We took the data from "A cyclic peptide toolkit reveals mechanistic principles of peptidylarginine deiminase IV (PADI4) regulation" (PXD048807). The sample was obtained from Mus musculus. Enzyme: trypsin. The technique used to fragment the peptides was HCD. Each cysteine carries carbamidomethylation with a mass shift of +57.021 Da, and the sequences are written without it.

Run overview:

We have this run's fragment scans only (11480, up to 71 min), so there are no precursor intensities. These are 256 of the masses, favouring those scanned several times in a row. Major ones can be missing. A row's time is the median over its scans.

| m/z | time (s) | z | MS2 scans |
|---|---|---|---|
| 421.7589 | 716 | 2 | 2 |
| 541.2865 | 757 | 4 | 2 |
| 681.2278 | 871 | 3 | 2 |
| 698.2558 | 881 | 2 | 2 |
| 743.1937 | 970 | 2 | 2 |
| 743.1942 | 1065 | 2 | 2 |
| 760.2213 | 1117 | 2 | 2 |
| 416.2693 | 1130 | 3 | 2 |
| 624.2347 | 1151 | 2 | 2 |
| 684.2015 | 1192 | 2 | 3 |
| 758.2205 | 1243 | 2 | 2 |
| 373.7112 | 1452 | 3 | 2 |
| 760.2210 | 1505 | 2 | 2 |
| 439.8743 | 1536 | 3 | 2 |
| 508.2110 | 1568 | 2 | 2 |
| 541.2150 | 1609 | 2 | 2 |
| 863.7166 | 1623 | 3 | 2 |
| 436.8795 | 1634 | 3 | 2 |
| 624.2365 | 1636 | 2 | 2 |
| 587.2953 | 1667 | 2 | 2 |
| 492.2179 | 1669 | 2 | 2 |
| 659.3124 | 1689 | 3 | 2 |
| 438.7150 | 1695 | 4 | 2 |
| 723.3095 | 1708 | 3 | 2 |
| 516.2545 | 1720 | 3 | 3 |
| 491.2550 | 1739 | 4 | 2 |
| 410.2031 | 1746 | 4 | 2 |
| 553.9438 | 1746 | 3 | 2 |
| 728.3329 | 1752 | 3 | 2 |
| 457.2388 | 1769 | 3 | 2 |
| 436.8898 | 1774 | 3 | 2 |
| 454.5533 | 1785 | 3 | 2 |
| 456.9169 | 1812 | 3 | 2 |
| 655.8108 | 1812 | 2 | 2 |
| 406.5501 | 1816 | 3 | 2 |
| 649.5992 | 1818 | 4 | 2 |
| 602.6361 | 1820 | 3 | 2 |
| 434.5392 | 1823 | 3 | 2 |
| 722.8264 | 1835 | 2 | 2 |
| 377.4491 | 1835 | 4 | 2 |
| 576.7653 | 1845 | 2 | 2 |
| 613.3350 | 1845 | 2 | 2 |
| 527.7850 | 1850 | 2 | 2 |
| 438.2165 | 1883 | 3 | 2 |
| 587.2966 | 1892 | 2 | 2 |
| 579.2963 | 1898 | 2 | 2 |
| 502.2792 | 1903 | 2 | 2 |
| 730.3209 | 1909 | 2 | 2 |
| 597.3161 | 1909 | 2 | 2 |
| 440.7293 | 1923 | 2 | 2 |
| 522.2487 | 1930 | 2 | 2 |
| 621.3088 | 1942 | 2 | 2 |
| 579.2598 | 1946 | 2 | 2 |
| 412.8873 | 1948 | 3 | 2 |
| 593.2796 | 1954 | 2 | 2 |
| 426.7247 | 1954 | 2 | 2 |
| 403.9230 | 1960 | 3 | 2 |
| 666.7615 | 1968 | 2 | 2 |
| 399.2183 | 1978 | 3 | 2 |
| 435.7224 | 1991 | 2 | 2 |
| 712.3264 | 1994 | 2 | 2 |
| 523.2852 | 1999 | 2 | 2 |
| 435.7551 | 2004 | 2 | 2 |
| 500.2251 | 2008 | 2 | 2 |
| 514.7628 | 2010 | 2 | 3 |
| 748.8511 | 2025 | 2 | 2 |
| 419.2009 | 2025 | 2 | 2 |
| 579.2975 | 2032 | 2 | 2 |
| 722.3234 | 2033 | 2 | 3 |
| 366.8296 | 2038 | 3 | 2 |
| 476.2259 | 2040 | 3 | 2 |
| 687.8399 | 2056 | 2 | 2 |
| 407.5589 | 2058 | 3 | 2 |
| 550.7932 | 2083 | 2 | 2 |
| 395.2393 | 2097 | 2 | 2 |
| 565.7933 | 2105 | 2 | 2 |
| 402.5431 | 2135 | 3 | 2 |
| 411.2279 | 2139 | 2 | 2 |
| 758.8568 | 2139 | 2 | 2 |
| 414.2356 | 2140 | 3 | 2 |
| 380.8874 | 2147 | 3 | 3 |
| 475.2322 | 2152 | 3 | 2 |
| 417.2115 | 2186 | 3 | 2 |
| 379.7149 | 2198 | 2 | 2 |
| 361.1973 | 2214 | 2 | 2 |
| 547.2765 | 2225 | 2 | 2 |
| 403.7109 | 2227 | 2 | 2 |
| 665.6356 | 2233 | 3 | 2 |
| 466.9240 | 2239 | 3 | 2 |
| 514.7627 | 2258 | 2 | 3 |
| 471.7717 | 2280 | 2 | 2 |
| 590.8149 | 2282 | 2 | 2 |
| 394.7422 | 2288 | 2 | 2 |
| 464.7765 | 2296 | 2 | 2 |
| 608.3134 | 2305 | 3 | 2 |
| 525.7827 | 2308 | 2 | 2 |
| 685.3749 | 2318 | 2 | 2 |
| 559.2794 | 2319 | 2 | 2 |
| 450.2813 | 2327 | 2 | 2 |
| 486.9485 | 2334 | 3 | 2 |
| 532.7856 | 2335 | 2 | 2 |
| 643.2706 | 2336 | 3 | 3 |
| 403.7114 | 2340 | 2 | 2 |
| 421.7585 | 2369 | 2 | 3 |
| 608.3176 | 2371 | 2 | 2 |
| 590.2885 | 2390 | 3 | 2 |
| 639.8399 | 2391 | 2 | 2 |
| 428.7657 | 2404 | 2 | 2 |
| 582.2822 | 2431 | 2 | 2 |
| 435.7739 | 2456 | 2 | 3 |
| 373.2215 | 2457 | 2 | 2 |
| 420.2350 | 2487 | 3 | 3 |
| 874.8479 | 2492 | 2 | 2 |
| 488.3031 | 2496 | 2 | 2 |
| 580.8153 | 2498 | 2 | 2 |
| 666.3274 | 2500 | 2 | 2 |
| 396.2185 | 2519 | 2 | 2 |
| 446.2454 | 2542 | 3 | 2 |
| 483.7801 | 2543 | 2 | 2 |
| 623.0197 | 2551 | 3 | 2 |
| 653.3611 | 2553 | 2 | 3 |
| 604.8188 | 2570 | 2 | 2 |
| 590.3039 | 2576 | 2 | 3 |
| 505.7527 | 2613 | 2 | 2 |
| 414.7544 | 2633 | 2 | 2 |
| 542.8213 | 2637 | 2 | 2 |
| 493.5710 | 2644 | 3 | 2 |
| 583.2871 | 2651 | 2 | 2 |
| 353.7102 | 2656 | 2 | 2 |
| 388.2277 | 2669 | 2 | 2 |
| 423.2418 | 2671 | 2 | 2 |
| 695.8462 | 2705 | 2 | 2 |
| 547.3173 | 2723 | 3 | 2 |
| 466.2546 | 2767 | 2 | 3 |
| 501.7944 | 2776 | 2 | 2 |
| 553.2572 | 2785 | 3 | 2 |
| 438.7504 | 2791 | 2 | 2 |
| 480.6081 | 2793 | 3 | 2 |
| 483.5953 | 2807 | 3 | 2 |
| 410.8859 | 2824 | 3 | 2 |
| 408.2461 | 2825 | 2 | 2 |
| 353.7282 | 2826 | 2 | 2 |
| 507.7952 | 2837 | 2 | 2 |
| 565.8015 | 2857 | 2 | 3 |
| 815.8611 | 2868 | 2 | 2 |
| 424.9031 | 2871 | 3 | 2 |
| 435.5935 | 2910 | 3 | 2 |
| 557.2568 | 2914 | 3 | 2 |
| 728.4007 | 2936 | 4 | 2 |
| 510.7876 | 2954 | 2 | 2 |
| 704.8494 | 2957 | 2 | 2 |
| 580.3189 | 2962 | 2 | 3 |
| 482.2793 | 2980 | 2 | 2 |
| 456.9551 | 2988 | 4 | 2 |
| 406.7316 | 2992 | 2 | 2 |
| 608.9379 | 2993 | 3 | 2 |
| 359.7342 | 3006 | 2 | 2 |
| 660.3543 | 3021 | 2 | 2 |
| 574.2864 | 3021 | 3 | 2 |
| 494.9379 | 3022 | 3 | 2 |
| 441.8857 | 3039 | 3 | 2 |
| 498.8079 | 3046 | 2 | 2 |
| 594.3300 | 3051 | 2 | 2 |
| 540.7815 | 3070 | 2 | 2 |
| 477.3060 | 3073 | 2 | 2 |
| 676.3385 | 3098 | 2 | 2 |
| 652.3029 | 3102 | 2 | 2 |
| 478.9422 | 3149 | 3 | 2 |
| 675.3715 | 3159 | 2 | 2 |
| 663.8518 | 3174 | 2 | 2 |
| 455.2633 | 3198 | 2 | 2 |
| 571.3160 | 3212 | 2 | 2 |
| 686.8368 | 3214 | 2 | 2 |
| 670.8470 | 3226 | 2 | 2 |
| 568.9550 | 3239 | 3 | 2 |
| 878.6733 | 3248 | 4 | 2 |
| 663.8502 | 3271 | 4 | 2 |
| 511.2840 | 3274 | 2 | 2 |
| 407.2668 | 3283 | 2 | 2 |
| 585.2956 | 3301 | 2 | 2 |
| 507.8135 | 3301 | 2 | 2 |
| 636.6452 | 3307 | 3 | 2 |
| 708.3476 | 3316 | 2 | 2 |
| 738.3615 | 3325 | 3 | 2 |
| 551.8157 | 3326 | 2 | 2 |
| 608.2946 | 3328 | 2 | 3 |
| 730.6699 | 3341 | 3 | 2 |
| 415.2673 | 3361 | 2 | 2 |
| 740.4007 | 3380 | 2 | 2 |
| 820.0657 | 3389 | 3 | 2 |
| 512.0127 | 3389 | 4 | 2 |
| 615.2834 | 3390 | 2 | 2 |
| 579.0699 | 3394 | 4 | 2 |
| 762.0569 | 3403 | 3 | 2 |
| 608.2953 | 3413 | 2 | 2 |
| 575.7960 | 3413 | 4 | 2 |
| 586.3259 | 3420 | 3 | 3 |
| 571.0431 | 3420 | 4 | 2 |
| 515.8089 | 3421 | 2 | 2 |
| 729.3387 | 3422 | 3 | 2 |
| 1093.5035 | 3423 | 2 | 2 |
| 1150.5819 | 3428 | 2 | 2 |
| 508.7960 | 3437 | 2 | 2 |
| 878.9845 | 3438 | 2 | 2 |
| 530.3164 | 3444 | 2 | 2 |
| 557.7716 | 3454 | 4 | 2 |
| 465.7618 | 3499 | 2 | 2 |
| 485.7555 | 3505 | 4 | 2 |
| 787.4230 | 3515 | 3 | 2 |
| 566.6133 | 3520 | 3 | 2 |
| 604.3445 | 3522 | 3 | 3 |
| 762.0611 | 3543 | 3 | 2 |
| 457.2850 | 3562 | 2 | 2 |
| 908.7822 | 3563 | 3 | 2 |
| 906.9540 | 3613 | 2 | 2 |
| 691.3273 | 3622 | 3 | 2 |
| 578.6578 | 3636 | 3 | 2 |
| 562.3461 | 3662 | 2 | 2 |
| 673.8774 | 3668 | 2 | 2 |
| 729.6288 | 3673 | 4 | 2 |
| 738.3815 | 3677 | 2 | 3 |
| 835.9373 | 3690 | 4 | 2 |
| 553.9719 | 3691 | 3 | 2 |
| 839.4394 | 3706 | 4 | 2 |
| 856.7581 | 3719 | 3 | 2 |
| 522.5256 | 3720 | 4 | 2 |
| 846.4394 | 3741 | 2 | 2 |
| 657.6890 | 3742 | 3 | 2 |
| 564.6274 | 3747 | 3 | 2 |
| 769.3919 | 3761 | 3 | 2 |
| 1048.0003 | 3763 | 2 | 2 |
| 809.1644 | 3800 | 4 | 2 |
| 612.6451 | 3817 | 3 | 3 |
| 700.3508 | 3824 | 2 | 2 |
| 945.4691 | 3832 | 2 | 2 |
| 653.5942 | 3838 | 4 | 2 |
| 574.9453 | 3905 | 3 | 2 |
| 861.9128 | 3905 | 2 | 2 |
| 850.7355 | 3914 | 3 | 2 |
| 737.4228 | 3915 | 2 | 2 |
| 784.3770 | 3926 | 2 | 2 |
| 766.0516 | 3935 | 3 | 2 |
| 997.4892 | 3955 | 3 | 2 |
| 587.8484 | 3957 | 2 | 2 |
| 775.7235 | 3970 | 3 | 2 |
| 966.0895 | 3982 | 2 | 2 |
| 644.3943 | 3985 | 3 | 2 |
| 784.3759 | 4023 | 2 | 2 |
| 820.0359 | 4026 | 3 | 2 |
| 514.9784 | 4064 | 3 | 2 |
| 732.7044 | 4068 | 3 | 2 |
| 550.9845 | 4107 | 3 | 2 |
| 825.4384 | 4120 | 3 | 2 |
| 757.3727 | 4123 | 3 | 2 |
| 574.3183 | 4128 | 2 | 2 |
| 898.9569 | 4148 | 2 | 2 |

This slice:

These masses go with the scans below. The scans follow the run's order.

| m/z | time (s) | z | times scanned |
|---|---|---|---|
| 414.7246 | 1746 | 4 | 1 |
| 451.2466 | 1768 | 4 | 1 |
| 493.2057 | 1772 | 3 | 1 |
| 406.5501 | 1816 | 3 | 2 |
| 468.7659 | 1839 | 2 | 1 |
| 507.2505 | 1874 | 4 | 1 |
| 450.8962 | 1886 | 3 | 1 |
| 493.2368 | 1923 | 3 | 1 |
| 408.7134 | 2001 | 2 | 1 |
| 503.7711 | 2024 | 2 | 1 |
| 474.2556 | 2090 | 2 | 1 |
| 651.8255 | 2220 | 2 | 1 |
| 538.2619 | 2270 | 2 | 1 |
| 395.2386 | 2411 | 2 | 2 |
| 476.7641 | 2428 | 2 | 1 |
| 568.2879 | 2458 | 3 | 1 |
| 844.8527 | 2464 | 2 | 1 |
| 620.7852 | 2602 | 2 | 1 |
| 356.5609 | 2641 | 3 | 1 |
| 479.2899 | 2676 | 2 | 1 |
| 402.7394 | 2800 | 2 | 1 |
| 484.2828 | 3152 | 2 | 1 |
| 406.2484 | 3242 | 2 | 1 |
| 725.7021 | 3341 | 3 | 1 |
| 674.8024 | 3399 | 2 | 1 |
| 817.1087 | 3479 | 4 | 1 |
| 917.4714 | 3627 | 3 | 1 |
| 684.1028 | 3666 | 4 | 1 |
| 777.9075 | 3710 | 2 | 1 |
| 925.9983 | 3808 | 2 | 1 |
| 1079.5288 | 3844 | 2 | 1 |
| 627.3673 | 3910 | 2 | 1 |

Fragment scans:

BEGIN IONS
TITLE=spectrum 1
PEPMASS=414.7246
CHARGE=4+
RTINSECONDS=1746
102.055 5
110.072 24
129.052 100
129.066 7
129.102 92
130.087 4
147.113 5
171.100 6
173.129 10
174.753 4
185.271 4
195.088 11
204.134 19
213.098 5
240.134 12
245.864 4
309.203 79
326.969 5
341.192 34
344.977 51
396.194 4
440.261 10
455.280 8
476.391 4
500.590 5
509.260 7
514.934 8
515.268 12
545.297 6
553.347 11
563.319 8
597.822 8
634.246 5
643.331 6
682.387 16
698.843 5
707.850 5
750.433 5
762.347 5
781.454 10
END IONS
Annotation: 147.113 = y1; 204.134 = y2; 341.192 = y3; 171.100 = y3^2; 440.261 = y4; 553.347 = y5; 682.387 = y6; 781.454 = y7; 455.280 = y8^2; 563.319 = y10^2; 643.331 = y11^2; 707.850 = y12^2; 514.934 = y13^3; 129.102 = y1-18; 130.087 = y1-17; 698.843 = y12-18^2; 102.055 = Imm-E; 110.072 = Imm-H; 515.268 = y13^3 iso1
Rank 1: IKECSEKVELVHGK (very high)

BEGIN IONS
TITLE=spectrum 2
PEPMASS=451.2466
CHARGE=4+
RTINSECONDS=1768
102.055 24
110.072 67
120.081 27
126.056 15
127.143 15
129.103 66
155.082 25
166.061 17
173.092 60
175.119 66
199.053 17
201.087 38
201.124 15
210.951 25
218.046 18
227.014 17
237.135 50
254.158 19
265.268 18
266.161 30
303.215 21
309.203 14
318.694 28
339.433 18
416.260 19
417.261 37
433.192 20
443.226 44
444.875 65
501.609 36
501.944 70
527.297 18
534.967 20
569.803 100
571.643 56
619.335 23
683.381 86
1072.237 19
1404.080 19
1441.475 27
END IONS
Annotation: 175.119 = y1; 416.260 = y3; 443.226 = y7^2; 569.803 = y9^2; 619.335 = y10^2; 683.381 = y11^2; 501.609 = y12^3; 201.087 = b2; 527.297 = y4-18; 173.092 = a2; 237.135 = internal VH; 266.161 = internal HK; 102.055 = Imm-E; 110.072 = Imm-H
Rank 1: AEVHKVPRPENEQLR (very high)

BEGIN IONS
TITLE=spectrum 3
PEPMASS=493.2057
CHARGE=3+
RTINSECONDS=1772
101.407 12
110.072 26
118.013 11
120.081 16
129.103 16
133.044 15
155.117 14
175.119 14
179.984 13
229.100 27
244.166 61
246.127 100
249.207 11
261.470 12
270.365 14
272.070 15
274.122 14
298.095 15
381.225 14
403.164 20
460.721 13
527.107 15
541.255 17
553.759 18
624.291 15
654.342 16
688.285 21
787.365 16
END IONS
Annotation: 244.166 = y2; 381.225 = y3; 541.255 = y4; 688.285 = y5; 787.365 = y6; 274.122 = b2; 403.164 = b3; 129.103 = y1-18; 624.291 = y5-64; 133.044 = a1; 246.127 = a2; 298.095 = internal CH; 110.072 = Imm-H
Rank 1: CLECQVM[+15.9949]CHPK (very high)

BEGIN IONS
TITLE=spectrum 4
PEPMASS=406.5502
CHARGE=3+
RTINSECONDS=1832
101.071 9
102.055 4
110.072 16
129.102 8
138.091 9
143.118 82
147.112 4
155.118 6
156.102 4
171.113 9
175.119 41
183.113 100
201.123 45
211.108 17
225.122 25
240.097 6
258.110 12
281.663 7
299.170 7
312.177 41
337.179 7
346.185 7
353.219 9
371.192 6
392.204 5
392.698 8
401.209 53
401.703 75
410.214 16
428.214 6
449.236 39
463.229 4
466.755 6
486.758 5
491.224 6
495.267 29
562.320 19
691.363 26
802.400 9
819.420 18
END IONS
Annotation: 175.119 = y1; 312.177 = y2; 449.236 = y3; 225.122 = y3^2; 562.320 = y4; 281.663 = y4^2; 691.363 = y5; 346.185 = y5^2; 819.420 = y6; 410.214 = y6^2; 466.755 = y7^2; 495.267 = y8^2; 337.179 = y5-18^2; 802.400 = y6-17; 401.209 = y6-18^2; 401.703 = y6-17^2; 486.758 = y8-17^2; 211.108 = b2-18; 102.055 = a1; 201.123 = a2; 143.118 = internal GI-28; 171.113 = internal GI; 240.097 = internal QE-18; 258.110 = internal QE; 299.170 = internal GIQ; 371.192 = internal IQE; 428.214 = internal GIQE; 101.071 = Imm-Q; 110.072 = Imm-H
Rank 1: EVGIQEIHHR (very high)

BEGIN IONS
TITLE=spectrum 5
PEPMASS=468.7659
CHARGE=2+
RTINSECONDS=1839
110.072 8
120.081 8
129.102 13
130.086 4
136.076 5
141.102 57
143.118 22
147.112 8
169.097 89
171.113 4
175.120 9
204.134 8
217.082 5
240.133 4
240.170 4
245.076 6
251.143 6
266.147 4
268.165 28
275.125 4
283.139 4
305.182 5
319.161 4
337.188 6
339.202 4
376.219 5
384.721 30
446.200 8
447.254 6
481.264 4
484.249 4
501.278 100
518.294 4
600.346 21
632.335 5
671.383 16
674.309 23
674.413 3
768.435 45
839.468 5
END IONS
Annotation: 175.120 = y1; 501.278 = y5; 251.143 = y5^2; 600.346 = y6; 671.383 = y7; 768.435 = y8; 384.721 = y8^2; 839.468 = y9; 169.097 = b2; 266.147 = b3; 337.188 = b4; 484.249 = y5-17; 141.102 = a2; 143.118 = internal AV-28; 171.113 = internal AV; 240.133 = internal APA; 268.165 = internal PAV; 339.202 = internal APAV
Rank 1: PAPAVPTGAR (very high)

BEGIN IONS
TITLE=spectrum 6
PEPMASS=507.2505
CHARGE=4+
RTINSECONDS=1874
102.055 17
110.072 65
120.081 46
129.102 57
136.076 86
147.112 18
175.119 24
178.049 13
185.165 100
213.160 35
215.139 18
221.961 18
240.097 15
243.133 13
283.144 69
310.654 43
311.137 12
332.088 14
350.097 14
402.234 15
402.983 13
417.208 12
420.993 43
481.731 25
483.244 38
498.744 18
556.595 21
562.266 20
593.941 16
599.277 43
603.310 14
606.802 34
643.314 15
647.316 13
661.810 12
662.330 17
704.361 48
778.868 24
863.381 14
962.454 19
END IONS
Annotation: 175.119 = y1; 483.244 = y4; 310.654 = y5^2; 863.381 = y7; 962.454 = y8; 481.731 = y8^2; 606.802 = y10^2; 778.868 = y13^2; 562.266 = y14^3; 213.160 = b2; 185.165 = a2; 102.055 = Imm-E; 110.072 = Imm-H
Rank 1: VLEQDTQHIVNEHGHNR (very high)

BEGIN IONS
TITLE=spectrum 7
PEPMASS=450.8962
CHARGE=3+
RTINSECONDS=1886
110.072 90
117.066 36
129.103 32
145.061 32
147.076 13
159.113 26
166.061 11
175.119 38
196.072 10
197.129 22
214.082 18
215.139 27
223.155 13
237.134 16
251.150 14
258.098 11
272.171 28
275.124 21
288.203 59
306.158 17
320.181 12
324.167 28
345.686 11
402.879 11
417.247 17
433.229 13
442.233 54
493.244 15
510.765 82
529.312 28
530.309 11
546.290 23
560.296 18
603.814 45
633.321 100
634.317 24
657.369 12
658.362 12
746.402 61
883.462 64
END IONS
Annotation: 175.119 = y1; 288.203 = y2; 417.247 = y3; 546.290 = y4; 633.321 = y5; 746.402 = y6; 883.462 = y7; 442.233 = y7^2; 510.765 = y8^2; 560.296 = y9^2; 603.814 = y10^2; 402.879 = y10^3; 145.061 = b2; 433.229 = y7-18^2; 214.082 = b3-18; 117.066 = a2; 223.155 = internal HL-28; 237.134 = internal VH; 251.150 = internal HL; 275.124 = internal HH; 306.158 = internal SVH-18; 324.167 = internal SVH; 110.072 = Imm-H
Rank 1: GSSVHHLSEELR (very high)

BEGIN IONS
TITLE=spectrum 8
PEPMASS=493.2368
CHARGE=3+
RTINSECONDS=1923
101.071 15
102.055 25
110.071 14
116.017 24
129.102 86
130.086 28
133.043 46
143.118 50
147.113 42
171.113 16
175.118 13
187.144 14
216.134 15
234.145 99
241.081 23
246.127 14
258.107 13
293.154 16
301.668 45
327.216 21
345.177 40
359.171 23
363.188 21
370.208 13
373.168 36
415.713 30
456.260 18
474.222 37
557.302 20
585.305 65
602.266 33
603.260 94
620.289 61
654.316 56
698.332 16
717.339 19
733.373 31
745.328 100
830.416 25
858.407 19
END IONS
Annotation: 147.113 = y1; 234.145 = y2; 363.188 = y3; 620.289 = y5; 733.373 = y6; 171.113 = b2; 327.216 = b3; 456.260 = b4; 585.305 = b5; 293.154 = b5^2; 745.328 = b6; 373.168 = b6^2; 858.407 = b7; 129.102 = y1-18; 130.086 = y1-17; 216.134 = y2-18; 345.177 = y3-18; 474.222 = y4-18; 603.260 = y5-17; 143.118 = a2; 557.302 = a5; 717.339 = a6; 830.416 = a7; 258.107 = internal QE; 101.071 = Imm-Q; 102.055 = Imm-E; 133.043 = Imm-C(cam)
Rank 1: GLREECLQEESK (very high)

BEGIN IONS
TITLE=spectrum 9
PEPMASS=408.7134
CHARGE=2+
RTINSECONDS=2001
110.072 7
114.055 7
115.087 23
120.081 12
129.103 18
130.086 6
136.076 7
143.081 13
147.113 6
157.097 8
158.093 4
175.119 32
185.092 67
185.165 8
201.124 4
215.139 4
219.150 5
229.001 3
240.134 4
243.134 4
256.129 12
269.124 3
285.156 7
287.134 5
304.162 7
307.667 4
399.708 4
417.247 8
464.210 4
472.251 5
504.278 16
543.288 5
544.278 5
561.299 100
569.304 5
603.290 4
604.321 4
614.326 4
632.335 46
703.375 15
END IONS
Annotation: 175.119 = y1; 304.162 = y2; 417.247 = y3; 504.278 = y4; 561.299 = y5; 632.335 = y6; 703.375 = y7; 114.055 = b1; 185.092 = b2; 256.129 = b3; 158.093 = y1-17; 287.134 = y2-17; 543.288 = y5-18; 544.278 = y5-17; 614.326 = y6-18; 307.667 = y6-18^2; 157.097 = a2; 399.708 = precursor-18^2; 115.087 = internal AA-28; 143.081 = internal AA; 201.124 = internal SL; 215.139 = internal LE-28; 243.134 = internal LE
Rank 1: [+42.0106]-AAAGSLER (very high)

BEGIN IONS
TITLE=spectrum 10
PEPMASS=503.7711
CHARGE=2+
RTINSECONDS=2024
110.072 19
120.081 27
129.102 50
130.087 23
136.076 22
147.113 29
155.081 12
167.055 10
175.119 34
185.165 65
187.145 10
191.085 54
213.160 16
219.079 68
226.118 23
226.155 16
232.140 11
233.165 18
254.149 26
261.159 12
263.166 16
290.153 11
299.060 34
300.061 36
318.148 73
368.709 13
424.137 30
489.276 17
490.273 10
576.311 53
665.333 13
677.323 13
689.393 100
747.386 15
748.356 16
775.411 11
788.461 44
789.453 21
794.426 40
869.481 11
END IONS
Annotation: 175.119 = y1; 489.276 = y5; 576.311 = y6; 689.393 = y7; 788.461 = y8; 219.079 = b2; 318.148 = b3; 155.081 = b2-64; 254.149 = b3-64; 191.085 = a2; 290.153 = a3; 185.165 = internal VI-28; 213.160 = internal VI
Rank 1: M[+15.9949]AVISGVGTR (very high)

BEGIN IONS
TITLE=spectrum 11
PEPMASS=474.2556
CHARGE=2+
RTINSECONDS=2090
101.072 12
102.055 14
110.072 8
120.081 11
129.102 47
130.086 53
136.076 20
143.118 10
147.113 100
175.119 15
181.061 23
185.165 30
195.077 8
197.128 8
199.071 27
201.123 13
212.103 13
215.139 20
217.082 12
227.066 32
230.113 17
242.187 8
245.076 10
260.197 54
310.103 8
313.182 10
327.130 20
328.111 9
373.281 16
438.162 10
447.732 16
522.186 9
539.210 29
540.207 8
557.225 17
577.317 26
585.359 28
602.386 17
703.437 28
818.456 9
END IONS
Annotation: 147.113 = y1; 260.197 = y2; 373.281 = y3; 602.386 = y5; 703.437 = y6; 818.456 = y7; 245.076 = b2; 129.102 = y1-18; 130.086 = y1-17; 242.187 = y2-18; 585.359 = y5-17; 227.066 = b2-18; 328.111 = b3-18; 557.225 = b5-18; 102.055 = a1; 217.082 = a2; 197.128 = internal TL-18; 212.103 = internal TQ-18; 215.139 = internal TL; 230.113 = internal TQ; 101.072 = Imm-Q
Rank 1: EDTQTLLK (very high)

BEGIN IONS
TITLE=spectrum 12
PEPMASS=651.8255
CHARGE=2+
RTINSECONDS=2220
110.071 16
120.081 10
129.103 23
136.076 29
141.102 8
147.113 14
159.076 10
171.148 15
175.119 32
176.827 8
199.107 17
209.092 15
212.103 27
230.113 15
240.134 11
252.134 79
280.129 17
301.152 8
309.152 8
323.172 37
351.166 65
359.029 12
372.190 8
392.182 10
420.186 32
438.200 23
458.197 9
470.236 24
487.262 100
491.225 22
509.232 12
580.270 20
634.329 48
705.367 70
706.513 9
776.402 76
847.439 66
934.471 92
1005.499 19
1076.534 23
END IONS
Annotation: 175.119 = y1; 487.262 = y4; 634.329 = y5; 705.367 = y6; 776.402 = y7; 847.439 = y8; 934.471 = y9; 1005.499 = y10; 1076.534 = y11; 470.236 = y4-17; 209.092 = b2-18; 280.129 = b3-18; 351.166 = b4-18; 438.200 = b5-18; 509.232 = b6-18; 580.270 = b7-18; 199.107 = a2; 159.076 = internal AS; 212.103 = internal AAS-18; 230.113 = internal AAS; 240.134 = internal PAA; 301.152 = internal AASA; 120.081 = Imm-F
Rank 1: EPAASAAAFPSQR (very high)

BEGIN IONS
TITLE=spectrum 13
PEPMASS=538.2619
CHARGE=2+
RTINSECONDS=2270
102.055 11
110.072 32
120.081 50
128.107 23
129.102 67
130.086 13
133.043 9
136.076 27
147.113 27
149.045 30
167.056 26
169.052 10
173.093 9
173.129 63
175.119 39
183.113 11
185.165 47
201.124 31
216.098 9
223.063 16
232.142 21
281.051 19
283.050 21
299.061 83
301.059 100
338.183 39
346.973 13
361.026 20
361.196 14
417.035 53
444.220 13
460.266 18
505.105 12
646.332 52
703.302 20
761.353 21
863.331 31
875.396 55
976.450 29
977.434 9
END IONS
Annotation: 175.119 = y1; 361.196 = y2; 460.266 = y3; 646.332 = y5; 761.353 = y6; 875.396 = y7; 976.450 = y8; 201.124 = b2; 183.113 = b2-18; 173.129 = a2; 102.055 = Imm-E
Rank 1: VTNDGEVWR (very high)

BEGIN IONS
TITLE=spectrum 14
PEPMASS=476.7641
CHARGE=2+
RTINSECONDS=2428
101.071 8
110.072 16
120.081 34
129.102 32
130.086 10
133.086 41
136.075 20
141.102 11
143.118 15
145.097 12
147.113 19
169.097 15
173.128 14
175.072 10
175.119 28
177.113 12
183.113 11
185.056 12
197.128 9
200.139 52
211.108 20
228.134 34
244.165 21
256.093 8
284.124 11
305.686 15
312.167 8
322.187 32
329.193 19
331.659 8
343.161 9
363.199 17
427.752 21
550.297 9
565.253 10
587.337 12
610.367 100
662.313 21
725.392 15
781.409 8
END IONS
Annotation: 175.119 = y1; 329.193 = y3; 610.367 = y6; 305.686 = y6^2; 725.392 = y7; 363.199 = y7^2; 228.134 = b2; 343.161 = b3; 312.167 = y3-17; 211.108 = b2-17; 200.139 = a2; 141.102 = internal PA-28; 169.097 = internal PA; 284.124 = internal DPA
Rank 1: NLDPALPGR (very high)

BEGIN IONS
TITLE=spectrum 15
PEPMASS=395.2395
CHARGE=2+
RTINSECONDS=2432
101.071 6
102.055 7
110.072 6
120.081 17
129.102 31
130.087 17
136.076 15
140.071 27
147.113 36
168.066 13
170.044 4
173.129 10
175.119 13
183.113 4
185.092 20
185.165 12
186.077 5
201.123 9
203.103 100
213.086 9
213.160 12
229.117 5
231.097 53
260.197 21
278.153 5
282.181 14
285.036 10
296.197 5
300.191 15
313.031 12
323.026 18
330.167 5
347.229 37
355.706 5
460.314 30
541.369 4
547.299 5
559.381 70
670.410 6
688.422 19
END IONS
Annotation: 147.113 = y1; 260.197 = y2; 347.229 = y3; 460.314 = y4; 559.381 = y5; 688.422 = y6; 231.097 = b2; 330.167 = b3; 129.102 = y1-18; 130.087 = y1-17; 541.369 = y5-18; 670.410 = y6-18; 213.086 = b2-18; 203.103 = a2; 173.129 = internal LS-28; 183.113 = internal LS-18; 185.165 = internal VL-28; 201.123 = internal LS; 213.160 = internal VL; 229.117 = internal EV; 282.181 = internal VLS-18; 300.191 = internal VLS; 102.055 = Imm-E
Rank 1: TEVLSLK (very high)

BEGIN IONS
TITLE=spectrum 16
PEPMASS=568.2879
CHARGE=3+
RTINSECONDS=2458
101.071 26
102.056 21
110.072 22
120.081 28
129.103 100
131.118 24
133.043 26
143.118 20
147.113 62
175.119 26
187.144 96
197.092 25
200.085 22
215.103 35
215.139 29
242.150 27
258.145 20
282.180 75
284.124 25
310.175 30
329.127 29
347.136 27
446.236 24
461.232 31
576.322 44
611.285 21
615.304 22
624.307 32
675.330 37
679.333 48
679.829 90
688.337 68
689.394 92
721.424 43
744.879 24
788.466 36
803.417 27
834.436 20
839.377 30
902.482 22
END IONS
Annotation: 147.113 = y1; 461.232 = y4; 675.330 = y6; 803.417 = y7; 902.482 = y8; 624.307 = y11^2; 688.337 = y12^2; 744.879 = y13^2; 215.103 = b2; 129.103 = y1-18; 258.145 = y2-17; 615.304 = y11-18^2; 679.333 = y12-18^2; 679.829 = y12-17^2; 197.092 = b2-18; 310.175 = b3-18; 101.071 = Imm-Q; 102.056 = Imm-E
Rank 1: [+42.0106]-ATLQESEVKVDGEQK (very high)

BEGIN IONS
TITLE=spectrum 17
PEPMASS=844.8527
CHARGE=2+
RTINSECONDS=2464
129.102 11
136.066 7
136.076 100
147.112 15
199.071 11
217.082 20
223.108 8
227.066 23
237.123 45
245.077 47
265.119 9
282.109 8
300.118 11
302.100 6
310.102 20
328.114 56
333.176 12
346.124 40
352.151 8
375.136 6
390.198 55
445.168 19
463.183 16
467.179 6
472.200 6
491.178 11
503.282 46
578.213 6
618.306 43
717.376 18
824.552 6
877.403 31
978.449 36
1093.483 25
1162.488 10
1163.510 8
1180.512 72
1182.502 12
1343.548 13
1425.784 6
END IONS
Annotation: 147.112 = y1; 333.176 = y3; 390.198 = y4; 503.282 = y5; 618.306 = y6; 717.376 = y7; 877.403 = y8; 978.449 = y9; 1093.483 = y10; 1180.512 = y11; 245.077 = b2; 346.124 = b3; 129.102 = y1-18; 1162.488 = y11-18; 227.066 = b2-18; 328.114 = b3-18; 491.178 = b4-18; 578.213 = b5-18; 217.082 = a2; 237.123 = internal TY-28; 265.119 = internal TY; 352.151 = internal TYS; 467.179 = internal DTYS; 136.076 = Imm-Y
Rank 1: EDTYSDTCVDLGGEK (very high)

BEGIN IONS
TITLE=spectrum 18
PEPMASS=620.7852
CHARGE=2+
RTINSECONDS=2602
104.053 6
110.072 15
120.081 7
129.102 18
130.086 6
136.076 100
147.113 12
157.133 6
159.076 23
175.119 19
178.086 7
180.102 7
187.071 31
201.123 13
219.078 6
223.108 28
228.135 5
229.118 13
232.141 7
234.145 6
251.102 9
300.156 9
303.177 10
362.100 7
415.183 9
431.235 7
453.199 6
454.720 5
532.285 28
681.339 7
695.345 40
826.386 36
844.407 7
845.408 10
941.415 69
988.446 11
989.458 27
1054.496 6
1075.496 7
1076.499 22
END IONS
Annotation: 175.119 = y1; 232.141 = y2; 303.177 = y3; 431.235 = y4; 532.285 = y5; 695.345 = y6; 826.386 = y7; 941.415 = y8; 1054.496 = y9; 187.071 = b2; 300.156 = b3; 415.183 = b4; 159.076 = a2; 201.123 = internal ID-28; 229.118 = internal ID; 104.053 = Imm-M; 136.076 = Imm-Y
Rank 1: DAIDMYTQAGR (very high)

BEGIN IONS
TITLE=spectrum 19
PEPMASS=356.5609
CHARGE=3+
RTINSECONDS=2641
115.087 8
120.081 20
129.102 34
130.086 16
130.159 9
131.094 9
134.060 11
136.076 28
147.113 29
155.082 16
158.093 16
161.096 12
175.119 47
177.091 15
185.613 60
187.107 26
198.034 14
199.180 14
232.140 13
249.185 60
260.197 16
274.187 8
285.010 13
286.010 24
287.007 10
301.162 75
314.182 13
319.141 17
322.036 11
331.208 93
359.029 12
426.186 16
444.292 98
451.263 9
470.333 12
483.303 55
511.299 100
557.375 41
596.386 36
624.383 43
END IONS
Annotation: 175.119 = y1; 274.187 = y2; 331.208 = y3; 444.292 = y4; 557.375 = y5; 301.162 = b3; 511.299 = b5; 624.383 = b6; 158.093 = y1-17; 314.182 = y3-17; 483.303 = a5; 596.386 = a6
Rank 1: RGSPLLIGVR (very high)

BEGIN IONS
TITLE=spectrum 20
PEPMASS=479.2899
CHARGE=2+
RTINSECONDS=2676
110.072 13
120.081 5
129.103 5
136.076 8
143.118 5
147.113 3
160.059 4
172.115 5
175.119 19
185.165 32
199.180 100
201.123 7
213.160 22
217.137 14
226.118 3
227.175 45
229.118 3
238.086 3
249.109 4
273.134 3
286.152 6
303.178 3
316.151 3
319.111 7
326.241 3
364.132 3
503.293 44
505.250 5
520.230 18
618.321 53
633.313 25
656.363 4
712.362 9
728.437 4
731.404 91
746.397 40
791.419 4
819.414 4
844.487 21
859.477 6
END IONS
Annotation: 175.119 = y1; 303.178 = y2; 503.293 = y4; 618.321 = y5; 731.404 = y6; 844.487 = y7; 227.175 = b2; 286.152 = y2-17; 199.180 = a2; 201.123 = internal SI; 229.118 = internal ID; 316.151 = internal IDS
Rank 1: ILIDSIQR (very high)

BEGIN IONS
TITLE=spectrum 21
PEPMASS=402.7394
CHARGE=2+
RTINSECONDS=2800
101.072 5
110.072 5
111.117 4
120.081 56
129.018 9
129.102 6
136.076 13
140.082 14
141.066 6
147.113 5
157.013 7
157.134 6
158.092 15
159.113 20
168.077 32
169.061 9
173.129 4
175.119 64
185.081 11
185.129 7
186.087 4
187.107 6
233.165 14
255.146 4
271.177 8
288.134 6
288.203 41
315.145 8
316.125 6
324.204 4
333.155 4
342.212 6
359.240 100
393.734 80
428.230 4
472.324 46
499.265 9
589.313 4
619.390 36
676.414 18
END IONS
Annotation: 175.119 = y1; 288.203 = y2; 359.240 = y3; 472.324 = y4; 619.390 = y5; 676.414 = y6; 186.087 = b2; 333.155 = b3; 271.177 = y2-17; 342.212 = y3-17; 168.077 = b2-18; 169.061 = b2-17; 315.145 = b3-18; 428.230 = b4-18; 499.265 = b5-18; 101.072 = a1; 158.092 = a2; 393.734 = precursor-18^2; 157.134 = internal IA-28; 185.129 = internal IA; 120.081 = Imm-F
Rank 1: QGFIALR (high) / QGFLALR (very low)
I/L variants: identical fragment masses.

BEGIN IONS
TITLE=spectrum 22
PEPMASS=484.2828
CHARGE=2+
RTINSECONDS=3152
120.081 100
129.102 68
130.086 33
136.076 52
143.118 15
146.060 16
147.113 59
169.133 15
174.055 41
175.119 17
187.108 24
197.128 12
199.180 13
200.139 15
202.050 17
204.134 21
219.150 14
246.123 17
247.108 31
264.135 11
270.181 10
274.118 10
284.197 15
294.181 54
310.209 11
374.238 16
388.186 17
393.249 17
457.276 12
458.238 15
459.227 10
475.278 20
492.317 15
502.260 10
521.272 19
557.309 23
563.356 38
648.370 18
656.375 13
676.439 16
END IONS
Annotation: 147.113 = y1; 294.181 = y2; 393.249 = y3; 492.317 = y4; 563.356 = y5; 676.439 = y6; 129.102 = y1-18; 130.086 = y1-17; 274.118 = b2-18; 388.186 = b3-17; 458.238 = b4-18; 459.227 = b4-17; 557.309 = b5-18; 656.375 = b6-18; 264.135 = a2; 475.278 = precursor-18^2; 270.181 = internal AVV; 284.197 = internal LAV; 120.081 = Imm-F; 136.076 = Imm-Y
Rank 1: QYLAVVFK (very high)

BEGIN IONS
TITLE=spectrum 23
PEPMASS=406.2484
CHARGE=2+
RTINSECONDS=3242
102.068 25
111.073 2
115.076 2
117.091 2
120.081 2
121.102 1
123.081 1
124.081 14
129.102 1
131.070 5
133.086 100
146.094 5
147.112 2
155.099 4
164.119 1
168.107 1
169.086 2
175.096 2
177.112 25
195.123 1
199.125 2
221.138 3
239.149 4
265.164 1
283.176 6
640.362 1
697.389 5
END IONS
Annotation: 265.164 = y4^2; 283.176 = b3
Rank 1: KGPTRPR (low)

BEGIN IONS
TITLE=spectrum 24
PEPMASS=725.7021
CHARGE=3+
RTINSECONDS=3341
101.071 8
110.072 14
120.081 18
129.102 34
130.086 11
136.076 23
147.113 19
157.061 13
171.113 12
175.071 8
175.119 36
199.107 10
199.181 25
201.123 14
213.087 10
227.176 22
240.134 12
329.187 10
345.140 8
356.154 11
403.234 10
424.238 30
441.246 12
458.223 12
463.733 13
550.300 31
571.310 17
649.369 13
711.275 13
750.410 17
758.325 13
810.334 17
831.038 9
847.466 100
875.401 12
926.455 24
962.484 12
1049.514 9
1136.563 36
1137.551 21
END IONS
Annotation: 175.119 = y1; 403.234 = y3; 550.300 = y4; 649.369 = y5; 750.410 = y6; 847.466 = y7; 424.238 = y7^2; 962.484 = y8; 1049.514 = y9; 1136.563 = y10; 227.176 = b2; 571.310 = b5; 926.455 = b9; 199.181 = a2; 157.061 = internal SS-18; 171.113 = internal GI; 175.071 = internal SS; 199.107 = internal PT; 201.123 = internal LS; 213.087 = internal DP; 345.140 = internal SQE; 356.154 = internal PSNG; 458.223 = internal LSQE; 101.071 = Imm-Q; 120.081 = Imm-F
Rank 1: LLSQEPSNGISSDPTVFLDR (very high)

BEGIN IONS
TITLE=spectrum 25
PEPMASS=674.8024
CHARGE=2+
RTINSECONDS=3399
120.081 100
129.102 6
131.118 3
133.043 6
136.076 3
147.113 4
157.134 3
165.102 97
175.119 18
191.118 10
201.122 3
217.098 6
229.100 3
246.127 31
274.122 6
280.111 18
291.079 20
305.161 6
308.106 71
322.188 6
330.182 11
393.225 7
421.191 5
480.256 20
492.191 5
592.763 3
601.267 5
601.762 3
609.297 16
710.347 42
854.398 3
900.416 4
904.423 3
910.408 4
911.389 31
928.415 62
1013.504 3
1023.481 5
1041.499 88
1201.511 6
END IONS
Annotation: none
Rank 1: unidentified

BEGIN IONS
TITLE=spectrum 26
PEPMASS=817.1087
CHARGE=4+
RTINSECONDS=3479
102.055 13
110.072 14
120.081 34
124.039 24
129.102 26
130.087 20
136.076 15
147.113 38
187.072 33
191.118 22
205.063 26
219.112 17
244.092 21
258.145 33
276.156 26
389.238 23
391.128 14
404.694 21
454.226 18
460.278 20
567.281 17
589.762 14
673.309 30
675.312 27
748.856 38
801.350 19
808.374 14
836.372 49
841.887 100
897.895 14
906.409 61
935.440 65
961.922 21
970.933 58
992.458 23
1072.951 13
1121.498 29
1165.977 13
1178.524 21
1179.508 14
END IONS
Annotation: 147.113 = y1; 276.156 = y2; 389.238 = y3; 460.278 = y4; 906.409 = y8; 567.281 = y10^2; 675.312 = y12^2; 748.856 = y13^2; 841.887 = y15^2; 970.933 = y17^2; 1072.951 = y19^2; 1165.977 = y21^2; 219.112 = b2; 673.309 = b5; 836.372 = b6; 935.440 = b7; 992.458 = b8; 1121.498 = b9; 1178.524 = b10; 589.762 = b10^2; 129.102 = y1-18; 130.087 = y1-17; 258.145 = y2-18; 897.895 = y16-17^2; 961.922 = y17-18^2; 191.118 = a2; 808.374 = a6; 187.072 = internal GE; 205.063 = internal GM[+15.9949]; 244.092 = internal GEG; 391.128 = internal GEGM[+15.9949]; 102.055 = Imm-E; 110.072 = Imm-H; 120.081 = Imm-F; 136.076 = Imm-Y
Rank 1: AFVHW[+31.9898]YVGEGM[+15.9949]EEGEFSEAREDMAALEK (high)

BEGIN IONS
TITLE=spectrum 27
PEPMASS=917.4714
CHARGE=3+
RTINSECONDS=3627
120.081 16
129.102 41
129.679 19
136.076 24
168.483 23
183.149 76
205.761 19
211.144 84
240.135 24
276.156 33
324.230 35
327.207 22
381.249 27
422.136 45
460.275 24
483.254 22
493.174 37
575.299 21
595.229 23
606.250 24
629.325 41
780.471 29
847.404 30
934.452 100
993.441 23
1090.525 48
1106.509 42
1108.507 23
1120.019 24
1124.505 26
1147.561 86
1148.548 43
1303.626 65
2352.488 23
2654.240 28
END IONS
Annotation: 276.156 = y2; 460.275 = y4; 575.299 = y5; 847.404 = y8; 934.452 = y9; 1090.525 = y11; 1147.561 = y12; 1303.626 = y14; 129.102 = y1-18; 422.136 = b3-18; 493.174 = b4-18; 606.250 = b5-18; 993.441 = b9-18; 1106.509 = b10-18; 183.149 = internal IP-28; 211.144 = internal IP; 381.249 = internal PIIG; 136.076 = Imm-Y
Rank 1: EM[+15.9949]YALTQGTIPIIGVGGVSSGQDALEK (high)

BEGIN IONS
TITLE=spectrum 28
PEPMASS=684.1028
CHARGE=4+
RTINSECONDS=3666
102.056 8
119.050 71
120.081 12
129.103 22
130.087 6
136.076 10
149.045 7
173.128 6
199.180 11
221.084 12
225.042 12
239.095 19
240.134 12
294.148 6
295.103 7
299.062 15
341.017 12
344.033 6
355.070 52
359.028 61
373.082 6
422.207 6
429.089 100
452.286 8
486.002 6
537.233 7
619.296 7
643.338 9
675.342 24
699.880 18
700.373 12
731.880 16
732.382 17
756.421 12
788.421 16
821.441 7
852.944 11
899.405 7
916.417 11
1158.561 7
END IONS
Annotation: 294.148 = y2; 422.207 = y3; 537.233 = y4; 675.342 = y11^2; 731.880 = y12^2; 788.421 = y13^2; 852.944 = y14^2; 916.417 = b8; 1158.561 = b10; 129.103 = y1-18; 130.087 = y1-17; 643.338 = y11-64^2; 699.880 = y12-64^2; 756.421 = y13-64^2; 240.134 = b2-18; 452.286 = b4-18; 899.405 = b8-17; 102.056 = a1; 732.382 = y12^2 iso1
Rank 1: EKVISDEDLELLLDRSDLIDQM[+15.9949]K (high)

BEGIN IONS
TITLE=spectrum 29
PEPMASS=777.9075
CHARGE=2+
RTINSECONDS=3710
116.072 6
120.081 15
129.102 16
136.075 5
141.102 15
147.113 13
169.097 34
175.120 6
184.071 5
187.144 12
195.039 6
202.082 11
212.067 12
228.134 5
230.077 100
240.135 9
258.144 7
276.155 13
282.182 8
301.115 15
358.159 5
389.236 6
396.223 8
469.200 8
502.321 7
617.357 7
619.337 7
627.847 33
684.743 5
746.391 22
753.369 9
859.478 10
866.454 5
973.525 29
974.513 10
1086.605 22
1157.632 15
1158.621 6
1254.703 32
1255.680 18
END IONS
Annotation: 147.113 = y1; 276.155 = y2; 389.236 = y3; 502.321 = y4; 617.357 = y5; 746.391 = y6; 859.478 = y7; 973.525 = y8; 1086.605 = y9; 1157.632 = y10; 1254.703 = y11; 627.847 = y11^2; 230.077 = b2; 301.115 = b3; 469.200 = b5; 129.102 = y1-18; 258.144 = y2-18; 619.337 = y11-17^2; 212.067 = b2-18; 202.082 = a2; 141.102 = internal AP-28; 169.097 = internal AP; 228.134 = internal LN; 240.135 = internal APA; 282.182 = internal PAL; 358.159 = internal IED; 396.223 = internal PALN
Rank 1: DNAPALNIEDLIEK (very high)

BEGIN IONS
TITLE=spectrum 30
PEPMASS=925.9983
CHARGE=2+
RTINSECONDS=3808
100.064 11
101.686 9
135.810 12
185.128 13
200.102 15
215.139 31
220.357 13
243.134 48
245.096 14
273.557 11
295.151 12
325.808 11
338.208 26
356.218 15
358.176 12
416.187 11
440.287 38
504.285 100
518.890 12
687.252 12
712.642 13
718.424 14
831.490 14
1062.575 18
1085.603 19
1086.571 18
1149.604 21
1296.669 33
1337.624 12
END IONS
Annotation: 504.285 = y4; 718.424 = y6; 831.490 = y7; 1062.575 = y10; 1149.604 = y11; 1296.669 = y12; 243.134 = b2; 356.218 = b3; 440.287 = y4-64; 338.208 = b3-18; 215.139 = a2; 185.128 = internal LA; 200.102 = internal AQ; 245.096 = internal PM[+15.9949]; 358.176 = internal LPM[+15.9949]
Rank 1: ELLAQFSSGSLTLPM[+15.9949]LK (very high)

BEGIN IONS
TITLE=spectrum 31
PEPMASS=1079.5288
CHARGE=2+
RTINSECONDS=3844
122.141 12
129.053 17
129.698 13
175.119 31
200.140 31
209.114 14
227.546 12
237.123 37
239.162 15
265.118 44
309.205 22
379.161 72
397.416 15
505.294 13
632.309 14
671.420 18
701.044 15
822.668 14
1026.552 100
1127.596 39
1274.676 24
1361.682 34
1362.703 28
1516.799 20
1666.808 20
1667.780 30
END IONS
Annotation: 175.119 = y1; 671.420 = y6; 1026.552 = y9; 1127.596 = y10; 1274.676 = y11; 1361.682 = y12; 1666.808 = y15; 265.118 = b2; 379.161 = b3; 632.309 = b6-18; 237.123 = a2
Rank 1: TYNISAM[+15.9949]SFTPEELAQALR (very high)

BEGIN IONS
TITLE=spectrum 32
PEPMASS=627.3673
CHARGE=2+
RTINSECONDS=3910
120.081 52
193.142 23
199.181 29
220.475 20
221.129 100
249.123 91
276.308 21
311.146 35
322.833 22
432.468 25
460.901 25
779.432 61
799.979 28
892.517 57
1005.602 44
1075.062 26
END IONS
Annotation: 779.432 = y6; 892.517 = y7; 1005.602 = y8; 249.123 = b2; 221.129 = a2; 120.081 = Imm-F
Rank 1: TFLLTYVLQR (moderate)

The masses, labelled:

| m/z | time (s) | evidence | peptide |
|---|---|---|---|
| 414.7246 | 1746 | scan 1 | IKECSEKVELVHGK |
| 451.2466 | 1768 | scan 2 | AEVHKVPRPENEQLR |
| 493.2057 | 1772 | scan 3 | CLECQVM[+15.9949]CHPK |
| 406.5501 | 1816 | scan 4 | EVGIQEIHHR |
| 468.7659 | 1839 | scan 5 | PAPAVPTGAR |
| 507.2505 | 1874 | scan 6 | VLEQDTQHIVNEHGHNR |
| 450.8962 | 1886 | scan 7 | GSSVHHLSEELR |
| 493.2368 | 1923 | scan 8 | GLREECLQEESK |
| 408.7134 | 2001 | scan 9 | [+42.0106]-AAAGSLER |
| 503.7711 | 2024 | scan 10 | M[+15.9949]AVISGVGTR |
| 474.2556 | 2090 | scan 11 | EDTQTLLK |
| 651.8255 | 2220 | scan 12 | EPAASAAAFPSQR |
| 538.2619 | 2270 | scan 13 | VTNDGEVWR |
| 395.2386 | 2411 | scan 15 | TEVLSLK |
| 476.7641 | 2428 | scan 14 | NLDPALPGR |
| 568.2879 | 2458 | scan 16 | [+42.0106]-ATLQESEVKVDGEQK |
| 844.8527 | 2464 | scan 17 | EDTYSDTCVDLGGEK |
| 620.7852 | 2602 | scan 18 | DAIDMYTQAGR |
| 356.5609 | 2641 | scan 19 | RGSPLLIGVR |
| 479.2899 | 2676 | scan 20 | ILIDSIQR |
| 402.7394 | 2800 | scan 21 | QGFIALR |
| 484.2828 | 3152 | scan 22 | QYLAVVFK |
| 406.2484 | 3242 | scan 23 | KGPTRPR (uncertain) |
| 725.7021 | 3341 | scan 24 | LLSQEPSNGISSDPTVFLDR |
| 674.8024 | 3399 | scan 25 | unassigned |
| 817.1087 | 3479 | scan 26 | AFVHW[+31.9898]YVGEGM[+15.9949]EEGEFSEAREDMAALEK |
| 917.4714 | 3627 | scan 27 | EM[+15.9949]YALTQGTIPIIGVGGVSSGQDALEK |
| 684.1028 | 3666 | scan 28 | EKVISDEDLELLLDRSDLIDQM[+15.9949]K |
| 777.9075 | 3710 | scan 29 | DNAPALNIEDLIEK |
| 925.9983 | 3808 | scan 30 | ELLAQFSSGSLTLPM[+15.9949]LK |
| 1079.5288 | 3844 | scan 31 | TYNISAM[+15.9949]SFTPEELAQALR |
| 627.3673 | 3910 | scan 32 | TFLLTYVLQR (uncertain) |